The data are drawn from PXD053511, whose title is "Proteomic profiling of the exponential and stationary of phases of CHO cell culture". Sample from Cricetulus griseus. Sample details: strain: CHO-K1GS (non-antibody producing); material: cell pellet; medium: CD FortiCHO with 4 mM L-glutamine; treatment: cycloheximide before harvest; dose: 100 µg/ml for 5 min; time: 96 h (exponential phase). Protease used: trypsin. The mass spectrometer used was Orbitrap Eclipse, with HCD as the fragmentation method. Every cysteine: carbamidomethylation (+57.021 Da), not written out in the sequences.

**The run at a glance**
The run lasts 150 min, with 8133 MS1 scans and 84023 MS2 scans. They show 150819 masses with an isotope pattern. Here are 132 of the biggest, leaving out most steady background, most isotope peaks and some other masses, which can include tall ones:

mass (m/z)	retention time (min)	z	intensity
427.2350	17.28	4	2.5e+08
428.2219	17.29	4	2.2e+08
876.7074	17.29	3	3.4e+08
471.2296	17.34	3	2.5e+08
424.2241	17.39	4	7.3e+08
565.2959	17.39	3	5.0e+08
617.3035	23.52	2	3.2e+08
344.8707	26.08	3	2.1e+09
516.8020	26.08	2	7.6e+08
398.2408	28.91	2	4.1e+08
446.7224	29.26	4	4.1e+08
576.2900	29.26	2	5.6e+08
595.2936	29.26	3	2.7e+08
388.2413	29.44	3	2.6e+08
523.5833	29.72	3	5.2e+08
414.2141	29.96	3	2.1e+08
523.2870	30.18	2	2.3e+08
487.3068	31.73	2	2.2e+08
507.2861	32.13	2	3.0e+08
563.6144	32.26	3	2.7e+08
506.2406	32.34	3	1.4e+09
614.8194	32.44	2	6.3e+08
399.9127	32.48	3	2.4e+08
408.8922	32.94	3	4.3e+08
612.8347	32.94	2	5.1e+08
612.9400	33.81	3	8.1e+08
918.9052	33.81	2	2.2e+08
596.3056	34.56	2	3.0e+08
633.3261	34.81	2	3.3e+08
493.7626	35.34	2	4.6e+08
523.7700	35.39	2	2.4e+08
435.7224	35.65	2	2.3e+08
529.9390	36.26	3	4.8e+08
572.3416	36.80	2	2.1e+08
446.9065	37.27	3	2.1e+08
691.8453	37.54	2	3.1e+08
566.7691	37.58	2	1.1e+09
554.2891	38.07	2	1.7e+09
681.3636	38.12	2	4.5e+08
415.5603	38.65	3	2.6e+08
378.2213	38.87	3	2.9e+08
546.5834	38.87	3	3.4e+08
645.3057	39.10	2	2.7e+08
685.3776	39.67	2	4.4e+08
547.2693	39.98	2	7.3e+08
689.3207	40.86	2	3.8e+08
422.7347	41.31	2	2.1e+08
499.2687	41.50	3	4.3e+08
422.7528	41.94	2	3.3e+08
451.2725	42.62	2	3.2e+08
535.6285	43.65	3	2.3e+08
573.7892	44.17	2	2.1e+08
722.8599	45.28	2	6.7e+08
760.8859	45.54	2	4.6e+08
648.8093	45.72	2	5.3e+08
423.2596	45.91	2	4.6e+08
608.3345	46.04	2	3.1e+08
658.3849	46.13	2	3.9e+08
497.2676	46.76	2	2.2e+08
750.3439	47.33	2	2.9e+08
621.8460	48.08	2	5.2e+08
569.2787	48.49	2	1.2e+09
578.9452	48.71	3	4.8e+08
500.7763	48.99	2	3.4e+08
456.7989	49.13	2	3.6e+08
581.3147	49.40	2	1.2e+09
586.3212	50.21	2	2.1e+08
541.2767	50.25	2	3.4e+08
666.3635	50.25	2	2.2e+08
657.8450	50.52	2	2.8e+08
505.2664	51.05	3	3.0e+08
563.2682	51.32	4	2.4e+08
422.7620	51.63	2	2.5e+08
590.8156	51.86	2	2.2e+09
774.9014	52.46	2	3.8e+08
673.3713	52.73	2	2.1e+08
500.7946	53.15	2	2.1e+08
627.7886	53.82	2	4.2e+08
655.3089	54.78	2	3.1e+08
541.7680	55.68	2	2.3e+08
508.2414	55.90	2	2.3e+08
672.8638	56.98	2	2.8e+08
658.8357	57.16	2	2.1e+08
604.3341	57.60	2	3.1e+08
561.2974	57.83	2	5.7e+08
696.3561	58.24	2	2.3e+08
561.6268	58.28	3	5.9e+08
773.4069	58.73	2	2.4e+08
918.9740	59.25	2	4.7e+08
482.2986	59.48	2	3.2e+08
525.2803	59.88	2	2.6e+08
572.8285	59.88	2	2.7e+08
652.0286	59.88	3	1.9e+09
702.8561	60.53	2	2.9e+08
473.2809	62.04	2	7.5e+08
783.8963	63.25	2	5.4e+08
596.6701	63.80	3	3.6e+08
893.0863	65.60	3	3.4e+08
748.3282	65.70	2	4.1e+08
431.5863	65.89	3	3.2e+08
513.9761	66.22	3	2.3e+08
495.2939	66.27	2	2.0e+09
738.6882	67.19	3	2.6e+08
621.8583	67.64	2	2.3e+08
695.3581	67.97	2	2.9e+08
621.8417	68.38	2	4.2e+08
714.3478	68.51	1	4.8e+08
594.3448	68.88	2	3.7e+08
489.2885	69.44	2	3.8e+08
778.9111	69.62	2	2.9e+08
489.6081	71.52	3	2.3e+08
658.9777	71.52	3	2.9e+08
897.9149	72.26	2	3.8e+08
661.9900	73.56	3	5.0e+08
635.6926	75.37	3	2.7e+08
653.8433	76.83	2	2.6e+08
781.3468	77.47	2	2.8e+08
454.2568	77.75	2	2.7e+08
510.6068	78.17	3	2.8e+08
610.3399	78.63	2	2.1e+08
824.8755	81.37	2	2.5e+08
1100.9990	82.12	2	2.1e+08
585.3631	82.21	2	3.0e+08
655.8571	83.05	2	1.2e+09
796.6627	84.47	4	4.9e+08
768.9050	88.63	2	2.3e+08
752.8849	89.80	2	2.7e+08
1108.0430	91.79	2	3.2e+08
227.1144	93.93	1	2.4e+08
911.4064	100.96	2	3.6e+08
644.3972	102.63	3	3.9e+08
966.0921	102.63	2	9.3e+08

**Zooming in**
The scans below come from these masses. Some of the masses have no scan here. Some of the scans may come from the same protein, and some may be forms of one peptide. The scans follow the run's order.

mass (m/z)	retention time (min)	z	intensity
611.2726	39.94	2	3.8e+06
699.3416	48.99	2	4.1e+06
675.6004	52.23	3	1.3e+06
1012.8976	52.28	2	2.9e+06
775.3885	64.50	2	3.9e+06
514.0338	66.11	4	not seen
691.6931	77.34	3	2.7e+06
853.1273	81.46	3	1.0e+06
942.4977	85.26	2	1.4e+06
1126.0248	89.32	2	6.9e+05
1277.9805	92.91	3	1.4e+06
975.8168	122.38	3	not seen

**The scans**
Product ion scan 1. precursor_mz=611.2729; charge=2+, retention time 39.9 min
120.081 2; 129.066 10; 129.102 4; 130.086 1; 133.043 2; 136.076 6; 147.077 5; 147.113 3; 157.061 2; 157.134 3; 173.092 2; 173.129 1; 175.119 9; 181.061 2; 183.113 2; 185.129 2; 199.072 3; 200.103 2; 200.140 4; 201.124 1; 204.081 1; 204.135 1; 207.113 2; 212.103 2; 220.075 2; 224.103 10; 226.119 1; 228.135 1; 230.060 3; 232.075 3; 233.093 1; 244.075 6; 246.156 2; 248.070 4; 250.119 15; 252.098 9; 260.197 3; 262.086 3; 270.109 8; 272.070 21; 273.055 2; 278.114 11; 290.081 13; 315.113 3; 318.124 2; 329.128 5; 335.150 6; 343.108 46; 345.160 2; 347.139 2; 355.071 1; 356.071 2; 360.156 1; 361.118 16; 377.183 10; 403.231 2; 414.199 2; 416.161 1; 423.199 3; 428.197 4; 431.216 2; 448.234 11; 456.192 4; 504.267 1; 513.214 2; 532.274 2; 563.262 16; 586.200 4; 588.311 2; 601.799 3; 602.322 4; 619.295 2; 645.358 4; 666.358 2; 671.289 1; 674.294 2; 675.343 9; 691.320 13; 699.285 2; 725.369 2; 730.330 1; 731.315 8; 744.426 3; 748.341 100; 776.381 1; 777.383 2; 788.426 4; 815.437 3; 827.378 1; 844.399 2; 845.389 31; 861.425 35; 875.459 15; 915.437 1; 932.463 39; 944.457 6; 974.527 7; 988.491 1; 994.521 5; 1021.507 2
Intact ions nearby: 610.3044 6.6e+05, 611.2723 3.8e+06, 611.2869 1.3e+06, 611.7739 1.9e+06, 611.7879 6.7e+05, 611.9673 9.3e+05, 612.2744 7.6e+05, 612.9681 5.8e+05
Rank 1: ECALGQDLCR - confident
Protein: Urokinase plasminogen activator surface receptor (Plaur, A0A9J7GI35)
Assignments: 175.119 is y1; 335.150 is y2; 448.234 is y3; 563.262 is y4; 691.320 is y5; 748.341 is y6; 861.425 is y7; 431.216 is y7 2+; 932.463 is y8; 290.081 is b2; 361.118 is b3; 318.124 is y2-NH3; 674.294 is y5-NH3; 730.330 is y6-H2O; 731.315 is y6-NH3; 844.399 is y7-NH3; 915.437 is y8-NH3; 272.070 is b2-H2O; 343.108 is b3-H2O; 456.192 is b4-H2O; 513.214 is b5-H2O; 262.086 is a2; 157.134 is int. AL-CO; 185.129 is int. AL; 204.081 is int. CA-CO; 232.075 is int. CA; 345.160 is int. CAL; 414.199 is int. LGQD; 133.043 is immonium C(cam)
Probably co-isolated: NYVPEDEDLK [z=2] - 147.113 is y1; 260.197 is y2; 278.114 is b2; 377.183 is b3; 504.267 is y4; 619.295 is y5; 845.389 is y7; 944.457 is y8

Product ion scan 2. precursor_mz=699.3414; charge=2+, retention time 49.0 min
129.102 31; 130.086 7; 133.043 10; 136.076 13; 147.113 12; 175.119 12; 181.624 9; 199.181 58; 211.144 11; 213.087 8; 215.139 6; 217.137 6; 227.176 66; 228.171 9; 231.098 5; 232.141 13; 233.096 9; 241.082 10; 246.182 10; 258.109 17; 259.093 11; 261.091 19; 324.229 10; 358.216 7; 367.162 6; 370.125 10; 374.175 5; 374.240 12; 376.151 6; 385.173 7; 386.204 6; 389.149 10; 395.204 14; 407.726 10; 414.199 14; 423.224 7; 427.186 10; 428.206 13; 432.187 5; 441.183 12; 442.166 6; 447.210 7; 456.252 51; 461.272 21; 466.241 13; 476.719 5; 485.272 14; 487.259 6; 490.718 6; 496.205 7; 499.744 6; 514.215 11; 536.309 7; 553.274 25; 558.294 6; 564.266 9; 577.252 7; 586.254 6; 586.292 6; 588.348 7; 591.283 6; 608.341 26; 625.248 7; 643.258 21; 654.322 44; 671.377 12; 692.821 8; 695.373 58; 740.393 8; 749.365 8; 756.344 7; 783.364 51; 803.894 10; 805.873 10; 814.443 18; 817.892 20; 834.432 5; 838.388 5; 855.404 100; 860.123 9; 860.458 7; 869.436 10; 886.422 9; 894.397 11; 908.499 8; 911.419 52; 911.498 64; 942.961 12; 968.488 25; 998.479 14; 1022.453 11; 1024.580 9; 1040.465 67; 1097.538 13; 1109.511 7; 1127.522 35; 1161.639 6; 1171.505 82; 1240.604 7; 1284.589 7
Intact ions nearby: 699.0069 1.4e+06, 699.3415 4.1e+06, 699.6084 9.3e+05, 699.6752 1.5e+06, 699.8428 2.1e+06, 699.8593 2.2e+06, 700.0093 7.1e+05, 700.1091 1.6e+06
Rank 1: LLMEQETSAYGR - confident
Protein: Peroxisomal membrane protein 11B isoform X2 (Pex11b, A0A9J7JBN6)
Assignments: 175.119 is y1; 232.141 is y2; 395.204 is y3; 466.241 is y4; 553.274 is y5; 654.322 is y6; 783.364 is y7; 911.419 is y8; 1040.465 is y9; 1171.505 is y10; 586.254 is y10 2+; 1284.589 is y11; 227.176 is b2; 358.216 is b3; 487.259 is b4; 894.397 is y8-NH3; 447.210 is y8-H2O 2+; 1022.453 is y9-H2O; 577.252 is y10-H2O 2+; 199.181 is a2; 374.175 is int. LME; 389.149 is int. MEQ; 136.076 is immonium Y

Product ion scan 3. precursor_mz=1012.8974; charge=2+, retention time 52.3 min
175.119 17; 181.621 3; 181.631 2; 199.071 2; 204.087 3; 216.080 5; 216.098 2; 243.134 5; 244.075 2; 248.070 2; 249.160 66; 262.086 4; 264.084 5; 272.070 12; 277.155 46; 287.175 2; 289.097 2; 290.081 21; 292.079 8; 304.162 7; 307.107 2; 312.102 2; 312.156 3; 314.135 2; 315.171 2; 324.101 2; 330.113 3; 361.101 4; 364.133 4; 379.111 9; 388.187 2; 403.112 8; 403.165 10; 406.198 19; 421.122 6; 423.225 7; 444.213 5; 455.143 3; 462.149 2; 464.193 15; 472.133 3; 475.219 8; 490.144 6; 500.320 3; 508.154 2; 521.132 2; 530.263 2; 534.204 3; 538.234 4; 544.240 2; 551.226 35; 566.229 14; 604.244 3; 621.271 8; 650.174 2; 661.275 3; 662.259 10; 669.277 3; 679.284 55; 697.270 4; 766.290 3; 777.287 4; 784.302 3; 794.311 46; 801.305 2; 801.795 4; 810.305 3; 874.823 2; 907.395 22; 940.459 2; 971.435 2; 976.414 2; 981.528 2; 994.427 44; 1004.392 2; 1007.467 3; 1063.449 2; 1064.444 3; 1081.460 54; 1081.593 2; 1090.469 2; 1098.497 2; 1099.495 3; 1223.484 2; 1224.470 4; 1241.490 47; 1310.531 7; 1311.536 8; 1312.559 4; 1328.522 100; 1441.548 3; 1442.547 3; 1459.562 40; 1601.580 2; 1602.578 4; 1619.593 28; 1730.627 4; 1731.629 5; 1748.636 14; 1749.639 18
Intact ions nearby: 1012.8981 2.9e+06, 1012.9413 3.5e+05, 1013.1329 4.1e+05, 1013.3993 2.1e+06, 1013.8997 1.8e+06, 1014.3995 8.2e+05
Rank 1: YLECMSCSSLDQSCER - confident
Protein: Urokinase plasminogen activator surface receptor (Plaur, A0A9J7GI35)
Assignments: 175.119 is y1; 304.162 is y2; 464.193 is y3; 551.226 is y4; 679.284 is y5; 794.311 is y6; 907.395 is y7; 994.427 is y8; 1081.460 is y9; 1241.490 is y10; 1328.522 is y11; 1459.562 is y12; 1619.593 is y13; 810.305 is y13 2+; 1748.636 is y14; 874.823 is y14 2+; 277.155 is b2; 406.198 is b3; 566.229 is b4; 697.270 is b5; 784.302 is b6; 534.204 is y4-NH3; 661.275 is y5-H2O; 662.259 is y5-NH3; 777.287 is y6-NH3; 976.414 is y8-H2O; 1063.449 is y9-H2O; 1223.484 is y10-H2O; 1224.470 is y10-NH3; 1441.548 is y12-H2O; 1442.547 is y12-NH3; 1601.580 is y13-H2O; 1602.578 is y13-NH3; 801.795 is y13-NH3 2+; 1730.627 is y14-H2O; 388.187 is b3-H2O; 766.290 is b6-H2O; 249.160 is a2; 538.234 is a4; 669.277 is a5; 1004.392 is prec-NH3 2+; 216.098 is int. QS; 243.134 is int. LE; 248.070 is int. SC; 262.086 is int. EC-CO; 264.084 is int. CM-CO; 272.070 is int. EC-H2O; 290.081 is int. EC; 292.079 is int. CM; 361.101 is int. CMS-H2O; 379.111 is int. CMS; 403.112 is int. ECM-H2O; 403.165 is int. LEC; 421.122 is int. ECM; 444.213 is int. SLDQ; 508.154 is int. ECMS; 1064.444 is y9-H2O iso1; 1731.629 is y14-H2O iso1; 1749.639 is y14 iso1

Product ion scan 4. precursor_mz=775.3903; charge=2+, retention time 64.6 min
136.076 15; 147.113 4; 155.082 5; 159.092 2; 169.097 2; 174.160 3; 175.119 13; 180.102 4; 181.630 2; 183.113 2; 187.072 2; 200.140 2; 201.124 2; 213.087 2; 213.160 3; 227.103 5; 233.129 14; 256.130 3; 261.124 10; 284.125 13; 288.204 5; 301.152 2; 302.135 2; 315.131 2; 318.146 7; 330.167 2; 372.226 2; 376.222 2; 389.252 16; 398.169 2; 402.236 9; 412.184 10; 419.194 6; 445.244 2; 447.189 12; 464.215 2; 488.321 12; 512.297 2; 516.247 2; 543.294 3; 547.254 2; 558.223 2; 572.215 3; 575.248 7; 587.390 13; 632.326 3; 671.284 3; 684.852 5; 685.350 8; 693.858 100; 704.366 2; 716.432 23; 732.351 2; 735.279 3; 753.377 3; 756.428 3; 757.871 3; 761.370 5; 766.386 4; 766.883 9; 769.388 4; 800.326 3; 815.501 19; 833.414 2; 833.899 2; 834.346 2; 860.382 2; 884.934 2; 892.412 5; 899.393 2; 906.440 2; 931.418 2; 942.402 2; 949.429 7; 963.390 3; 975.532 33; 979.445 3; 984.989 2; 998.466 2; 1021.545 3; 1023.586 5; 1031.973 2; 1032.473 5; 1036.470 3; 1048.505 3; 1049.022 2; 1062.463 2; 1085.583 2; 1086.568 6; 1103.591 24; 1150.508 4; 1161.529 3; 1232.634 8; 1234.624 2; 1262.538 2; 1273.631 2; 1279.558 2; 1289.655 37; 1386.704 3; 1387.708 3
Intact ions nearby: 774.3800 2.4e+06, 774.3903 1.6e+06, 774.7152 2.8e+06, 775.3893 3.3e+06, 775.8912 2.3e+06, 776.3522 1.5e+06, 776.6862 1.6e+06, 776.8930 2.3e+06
Rank 1: YPGEQCVEVVTLR - confident
Protein: Urokinase plasminogen activator surface receptor (Plaur, A0A9J7GI35)
Assignments: 175.119 is y1; 288.204 is y2; 389.252 is y3; 488.321 is y4; 587.390 is y5; 716.432 is y6; 815.501 is y7; 975.532 is y8; 1103.591 is y9; 1232.634 is y10; 1289.655 is y11; 1386.704 is y12; 693.858 is y12 2+; 261.124 is b2; 318.146 is b3; 447.189 is b4; 575.248 is b5; 735.279 is b6; 834.346 is b7; 963.390 is b8; 1062.463 is b9; 1161.529 is b10; 372.226 is y3-NH3; 1085.583 is y9-H2O; 1086.568 is y9-NH3; 543.294 is y9-H2O 2+; 684.852 is y12-H2O 2+; 685.350 is y12-NH3 2+; 558.223 is b5-NH3; 233.129 is a2; 419.194 is a4; 547.254 is a5; 766.386 is prec-H2O 2+; 766.883 is prec-NH3 2+; 155.082 is int. PG; 183.113 is int. VT-H2O; 187.072 is int. GE; 201.124 is int. VT; 284.125 is int. PGE; 315.131 is int. GEQ; 412.184 is int. PGEQ; 572.215 is int. PGEQC; 671.284 is int. PGEQCV; 136.076 is immonium Y; 1387.708 is y12 iso1
Probably co-isolated: DDGKLDFSAVENGSMETEPASK [z=3] - 147.113 is y1; 402.236 is y4; 632.326 is y6; 761.370 is y7; 892.412 is y8; 949.429 is b9; 979.445 is y9; 1036.470 is y10; 1048.505 is b10; 1150.508 is y11; 1279.558 is y12

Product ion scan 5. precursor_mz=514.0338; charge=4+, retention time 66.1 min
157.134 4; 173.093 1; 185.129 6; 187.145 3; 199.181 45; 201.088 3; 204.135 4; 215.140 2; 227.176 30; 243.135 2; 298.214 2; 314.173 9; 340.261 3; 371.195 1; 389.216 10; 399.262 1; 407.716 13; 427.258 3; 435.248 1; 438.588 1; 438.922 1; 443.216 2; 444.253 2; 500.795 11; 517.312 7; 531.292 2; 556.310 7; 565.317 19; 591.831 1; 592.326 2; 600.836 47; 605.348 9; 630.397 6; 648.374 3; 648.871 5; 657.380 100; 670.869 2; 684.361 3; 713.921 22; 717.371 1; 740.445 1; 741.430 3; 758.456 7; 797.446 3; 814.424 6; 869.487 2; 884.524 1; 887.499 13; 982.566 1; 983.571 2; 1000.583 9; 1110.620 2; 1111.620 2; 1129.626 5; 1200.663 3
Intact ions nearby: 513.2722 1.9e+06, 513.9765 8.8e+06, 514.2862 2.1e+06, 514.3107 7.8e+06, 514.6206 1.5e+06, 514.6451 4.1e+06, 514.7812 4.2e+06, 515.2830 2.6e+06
Rank 1: none found
Seems to contain ions of: ILLAELEQLKGQGK [z=3] - 204.135 is y2; 227.176 is b2; 340.261 is b3; 389.216 is y4; 517.312 is y5; 630.397 is y6; 758.456 is y7; 887.499 is y8; 1000.583 is y9; 1129.626 is y10; 1200.663 is y11

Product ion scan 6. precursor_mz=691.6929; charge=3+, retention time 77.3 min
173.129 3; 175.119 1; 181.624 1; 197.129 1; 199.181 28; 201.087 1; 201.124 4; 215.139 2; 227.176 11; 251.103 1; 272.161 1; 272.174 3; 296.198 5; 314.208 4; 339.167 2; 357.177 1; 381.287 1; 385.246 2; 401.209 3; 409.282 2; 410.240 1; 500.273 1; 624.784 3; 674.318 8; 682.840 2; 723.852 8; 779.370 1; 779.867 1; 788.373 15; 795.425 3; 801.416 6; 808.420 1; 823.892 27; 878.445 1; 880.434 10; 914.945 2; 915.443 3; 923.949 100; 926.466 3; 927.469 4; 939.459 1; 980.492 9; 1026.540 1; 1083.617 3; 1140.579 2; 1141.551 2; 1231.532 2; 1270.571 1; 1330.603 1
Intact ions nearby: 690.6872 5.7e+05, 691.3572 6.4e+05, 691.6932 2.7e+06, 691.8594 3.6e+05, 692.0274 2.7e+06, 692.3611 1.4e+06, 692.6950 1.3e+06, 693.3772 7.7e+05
Rank 1: IISLAEVVCATDVCNRPR - confident
Protein: Urokinase plasminogen activator surface receptor (Plaur, A0A9J7GI35)
Assignments: 175.119 is y1; 272.174 is y2; 801.416 is y6; 401.209 is y6 2+; 624.784 is y10 2+; 674.318 is y11 2+; 723.852 is y12 2+; 788.373 is y13 2+; 823.892 is y14 2+; 880.434 is y15 2+; 923.949 is y16 2+; 980.492 is y17 2+; 227.176 is b2; 314.208 is b3; 1231.532 is y10-NH3; 1330.603 is y11-NH3; 779.370 is y13-H2O 2+; 779.867 is y13-NH3 2+; 914.945 is y16-H2O 2+; 915.443 is y16-NH3 2+; 296.198 is b3-H2O; 409.282 is b4-H2O; 199.181 is a2; 173.129 is int. IS-CO; 201.087 is int. AE; 201.124 is int. IS; 272.161 is int. SLA; 385.246 is int. ISLA

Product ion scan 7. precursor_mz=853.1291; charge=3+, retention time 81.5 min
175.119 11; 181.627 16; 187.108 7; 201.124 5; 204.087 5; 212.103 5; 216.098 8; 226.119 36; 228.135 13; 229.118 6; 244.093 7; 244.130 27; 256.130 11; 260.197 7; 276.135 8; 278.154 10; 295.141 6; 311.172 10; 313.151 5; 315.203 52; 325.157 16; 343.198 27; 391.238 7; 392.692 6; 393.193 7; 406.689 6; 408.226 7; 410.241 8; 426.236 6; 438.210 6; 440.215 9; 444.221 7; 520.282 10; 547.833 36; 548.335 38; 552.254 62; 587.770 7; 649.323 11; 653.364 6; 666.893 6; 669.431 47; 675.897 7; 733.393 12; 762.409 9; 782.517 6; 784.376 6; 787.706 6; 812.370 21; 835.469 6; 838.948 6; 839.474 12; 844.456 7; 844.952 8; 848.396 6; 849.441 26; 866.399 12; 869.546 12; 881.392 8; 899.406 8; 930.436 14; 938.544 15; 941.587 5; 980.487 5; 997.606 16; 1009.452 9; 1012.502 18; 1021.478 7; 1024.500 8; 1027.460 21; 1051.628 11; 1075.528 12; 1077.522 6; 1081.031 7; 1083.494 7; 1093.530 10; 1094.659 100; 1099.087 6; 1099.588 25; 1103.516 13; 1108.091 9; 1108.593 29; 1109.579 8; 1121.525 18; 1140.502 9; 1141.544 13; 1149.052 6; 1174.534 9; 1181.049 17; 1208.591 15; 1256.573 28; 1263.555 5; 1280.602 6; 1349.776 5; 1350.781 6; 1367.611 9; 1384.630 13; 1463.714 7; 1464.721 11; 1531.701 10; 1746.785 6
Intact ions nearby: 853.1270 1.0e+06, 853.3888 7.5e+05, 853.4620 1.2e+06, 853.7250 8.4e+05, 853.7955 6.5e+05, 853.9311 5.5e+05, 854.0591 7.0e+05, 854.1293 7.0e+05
Rank 1: VSGVPGGVETGGPGGPGTPGASLPQLALK - fairly confident
Protein: Peroxisomal membrane protein 11B isoform X2 (Pex11b, A0A9J7JBN6)
Assignments: 260.197 is y2; 669.431 is y6; 782.517 is y7; 869.546 is y8; 997.606 is y10; 1094.659 is y11; 547.833 is y11 2+; 1349.776 is y14; 1108.091 is y25 2+; 187.108 is b2; 244.130 is b3; 343.198 is b4; 653.364 is b8; 1208.591 is b15; 1463.714 is b18; 1099.087 is y25-H2O 2+; 1099.588 is y25-NH3 2+; 226.119 is b3-H2O; 315.203 is a4; 212.103 is int. PGG; 216.098 is int. TGG; 256.130 is int. PGT; 311.172 is int. GVPG; 313.151 is int. TGGP; 410.241 is int. PQLA; 426.236 is int. SLPQ; 440.215 is int. PGGVE; 548.335 is y11 2+ iso1; 1350.781 is y14 iso1; 1464.721 is b18 iso1
Probably co-isolated: HSVNNPYSQFQDEYSLEEIMK [z=3] - 278.154 is y2; 391.238 is y3; 438.210 is b4; 520.282 is y4; 552.254 is b5; 649.323 is y5; 762.409 is y6; 812.370 is b7; 849.441 is y7; 899.406 is b8; 1012.502 is y8; 1027.460 is b9; 1141.544 is y9; 1174.534 is b10; 1256.573 is y10; 1384.630 is y11; 1531.701 is y12; 1746.785 is y14

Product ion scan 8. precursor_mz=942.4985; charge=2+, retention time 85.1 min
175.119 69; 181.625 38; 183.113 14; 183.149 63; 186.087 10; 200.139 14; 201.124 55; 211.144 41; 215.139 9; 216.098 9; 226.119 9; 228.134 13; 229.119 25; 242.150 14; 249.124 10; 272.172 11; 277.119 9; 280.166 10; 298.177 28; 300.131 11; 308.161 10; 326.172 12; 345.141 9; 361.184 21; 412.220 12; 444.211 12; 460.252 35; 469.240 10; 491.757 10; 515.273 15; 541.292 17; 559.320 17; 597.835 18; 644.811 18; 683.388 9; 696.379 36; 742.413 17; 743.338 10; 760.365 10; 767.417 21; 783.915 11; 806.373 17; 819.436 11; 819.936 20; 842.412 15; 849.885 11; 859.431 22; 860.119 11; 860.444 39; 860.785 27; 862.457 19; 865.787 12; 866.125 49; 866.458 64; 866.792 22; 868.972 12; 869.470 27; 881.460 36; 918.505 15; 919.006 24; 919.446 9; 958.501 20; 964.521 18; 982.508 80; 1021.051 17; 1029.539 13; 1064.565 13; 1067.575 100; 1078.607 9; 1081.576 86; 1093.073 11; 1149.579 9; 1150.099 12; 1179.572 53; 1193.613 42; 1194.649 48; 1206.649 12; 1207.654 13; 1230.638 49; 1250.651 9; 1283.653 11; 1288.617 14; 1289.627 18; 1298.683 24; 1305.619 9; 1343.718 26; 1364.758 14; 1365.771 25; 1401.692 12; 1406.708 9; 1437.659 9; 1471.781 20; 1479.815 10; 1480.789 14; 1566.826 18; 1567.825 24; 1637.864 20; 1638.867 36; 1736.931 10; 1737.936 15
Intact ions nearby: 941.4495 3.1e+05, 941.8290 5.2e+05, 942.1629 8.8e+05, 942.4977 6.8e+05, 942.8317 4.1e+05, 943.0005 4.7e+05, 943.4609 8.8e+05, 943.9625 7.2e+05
Rank 1: GQNIQLYPEVPEVLER - confident
Protein: Magnesium-dependent phosphatase 1 (LOC100758361, A0A8C2MFV5)
Assignments: 175.119 is y1; 742.413 is y6; 1067.575 is y9; 1230.638 is y10; 1343.718 is y11; 1471.781 is y12; 186.087 is b2; 300.131 is b3; 1567.825 is y13-NH3
Probably co-isolated: EVPISNGSGFVVASDGLIVTNAHVVADR [z=3] - 229.119 is b2; 326.172 is b3; 361.184 is y3; 460.252 is y4; 559.320 is y5; 696.379 is y6; 767.417 is y7; 881.460 is y8; 982.508 is y9; 1081.576 is y10; 1364.758 is y13; 1566.826 is y15; 1637.864 is y16; 1736.931 is y17

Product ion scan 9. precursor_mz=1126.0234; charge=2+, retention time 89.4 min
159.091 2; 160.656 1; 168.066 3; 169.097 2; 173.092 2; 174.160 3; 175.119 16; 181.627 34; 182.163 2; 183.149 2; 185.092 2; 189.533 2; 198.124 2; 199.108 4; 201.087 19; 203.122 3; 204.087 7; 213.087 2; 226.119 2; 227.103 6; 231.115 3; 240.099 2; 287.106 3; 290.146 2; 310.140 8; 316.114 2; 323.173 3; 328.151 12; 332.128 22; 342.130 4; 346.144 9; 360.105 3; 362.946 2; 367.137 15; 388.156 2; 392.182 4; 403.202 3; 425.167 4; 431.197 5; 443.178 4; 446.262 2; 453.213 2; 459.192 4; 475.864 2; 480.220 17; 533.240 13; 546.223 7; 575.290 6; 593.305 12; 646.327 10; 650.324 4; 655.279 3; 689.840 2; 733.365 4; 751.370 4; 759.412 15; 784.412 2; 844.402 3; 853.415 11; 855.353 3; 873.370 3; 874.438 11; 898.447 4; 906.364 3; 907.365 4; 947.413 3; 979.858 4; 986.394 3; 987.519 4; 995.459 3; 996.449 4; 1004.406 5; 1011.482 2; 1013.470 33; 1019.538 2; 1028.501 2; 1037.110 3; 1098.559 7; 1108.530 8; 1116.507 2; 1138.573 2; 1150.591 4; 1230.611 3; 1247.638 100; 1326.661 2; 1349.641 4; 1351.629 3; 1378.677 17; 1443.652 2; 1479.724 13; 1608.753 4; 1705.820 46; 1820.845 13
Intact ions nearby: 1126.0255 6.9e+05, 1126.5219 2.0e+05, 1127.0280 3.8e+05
Rank 1: AEMVDPETMPYLDIANQTGR - confident
Protein: NEDD8 ultimate buster 1 (Nub1, A0A8C2MF37)
Assignments: 175.119 is y1; 575.290 is y5; 646.327 is y6; 759.412 is y7; 874.438 is y8; 987.519 is y9; 1150.591 is y10; 1247.638 is y11; 1378.677 is y12; 689.840 is y12 2+; 1479.724 is y13; 1705.820 is y15; 853.415 is y15 2+; 1820.845 is y16; 201.087 is b2; 332.128 is b3; 431.197 is b4; 546.223 is b5; 873.370 is b8; 1004.406 is b9; 1230.611 is y11-NH3; 844.402 is y15-H2O 2+; 855.353 is b8-H2O; 986.394 is b9-H2O; 173.092 is a2; 403.202 is a4; 185.092 is int. DP-CO; 199.108 is int. PE-CO; 203.122 is int. MV-CO; 213.087 is int. DP; 227.103 is int. PE; 231.115 is int. MV; 310.140 is int. PET-H2O; 328.151 is int. PET; 342.130 is int. DPE; 346.144 is int. MVD; 392.182 is int. YLD; 443.178 is int. DPET; 459.192 is int. PETM

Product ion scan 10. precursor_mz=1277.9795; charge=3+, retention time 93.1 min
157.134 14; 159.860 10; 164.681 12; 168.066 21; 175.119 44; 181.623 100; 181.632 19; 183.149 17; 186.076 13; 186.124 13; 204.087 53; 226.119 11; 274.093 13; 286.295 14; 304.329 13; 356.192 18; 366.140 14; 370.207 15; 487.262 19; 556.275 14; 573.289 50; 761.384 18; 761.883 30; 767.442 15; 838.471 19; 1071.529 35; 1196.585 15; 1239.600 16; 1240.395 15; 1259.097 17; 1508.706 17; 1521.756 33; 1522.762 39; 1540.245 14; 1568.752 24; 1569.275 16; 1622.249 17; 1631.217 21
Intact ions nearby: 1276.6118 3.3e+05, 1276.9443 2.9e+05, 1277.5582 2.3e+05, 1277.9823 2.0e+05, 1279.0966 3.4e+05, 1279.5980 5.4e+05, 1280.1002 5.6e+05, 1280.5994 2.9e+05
Rank 1: unidentified

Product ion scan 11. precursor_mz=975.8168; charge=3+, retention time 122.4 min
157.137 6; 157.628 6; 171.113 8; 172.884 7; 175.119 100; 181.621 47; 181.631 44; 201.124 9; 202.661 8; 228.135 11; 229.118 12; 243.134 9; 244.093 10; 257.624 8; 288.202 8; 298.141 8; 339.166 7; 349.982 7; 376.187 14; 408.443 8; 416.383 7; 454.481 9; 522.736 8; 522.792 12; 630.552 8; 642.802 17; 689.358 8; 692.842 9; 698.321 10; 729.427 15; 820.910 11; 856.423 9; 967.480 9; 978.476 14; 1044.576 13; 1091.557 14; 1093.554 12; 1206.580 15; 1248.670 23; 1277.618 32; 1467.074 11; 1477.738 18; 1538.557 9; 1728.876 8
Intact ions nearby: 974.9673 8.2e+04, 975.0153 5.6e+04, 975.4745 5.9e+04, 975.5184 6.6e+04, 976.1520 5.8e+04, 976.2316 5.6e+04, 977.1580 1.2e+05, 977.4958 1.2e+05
Rank 1: QASPSQESIDQLVYMGFDTVVAEAALR - tentative
Protein: NEDD8 ultimate buster 1 (Nub1, A0A8C2MF37), if the peptide is right
Assignments: 175.119 is y1; 288.202 is y2; 729.427 is y7; 1044.576 is y10; 522.792 is y10 2+; 1248.670 is y12

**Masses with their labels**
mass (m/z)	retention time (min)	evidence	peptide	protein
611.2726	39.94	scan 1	ECALGQDLCR	Plaur
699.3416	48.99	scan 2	LLMEQETSAYGR	Pex11b
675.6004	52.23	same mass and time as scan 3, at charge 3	YLECMSCSSLDQSCER	Plaur
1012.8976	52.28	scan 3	YLECMSCSSLDQSCER	Plaur
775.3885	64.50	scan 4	YPGEQCVEVVTLR	Plaur
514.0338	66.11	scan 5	no label	-
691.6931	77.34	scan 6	IISLAEVVCATDVCNRPR	Plaur
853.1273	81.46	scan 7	VSGVPGGVETGGPGGPGTPGASLPQLALK	Pex11b
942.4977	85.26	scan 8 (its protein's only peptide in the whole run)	GQNIQLYPEVPEVLER	Magnesium-dependent phosphatase 1 (A0A8C2MFV5) (rests on one peptide)
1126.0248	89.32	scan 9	AEMVDPETMPYLDIANQTGR	Nub1
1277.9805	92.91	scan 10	no label	-
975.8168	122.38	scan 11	QASPSQESIDQLVYMGFDTVVAEAALR (uncertain)	Nub1, if the peptide is right

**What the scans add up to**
- Scans 1, 3, 4 and 6: 4 peptides of Urokinase plasminogen activator surface receptor (Plaur, A0A9J7GI35). These scans cover residues 40-49, 87-104, 117-132 and 142-154 of its 327 residues.
- Scans 2 and 7: 2 peptides of Peroxisomal membrane protein 11B isoform X2 (Pex11b, A0A9J7JBN6). These scans cover residues 205-216 and 220-248 of its 318 residues.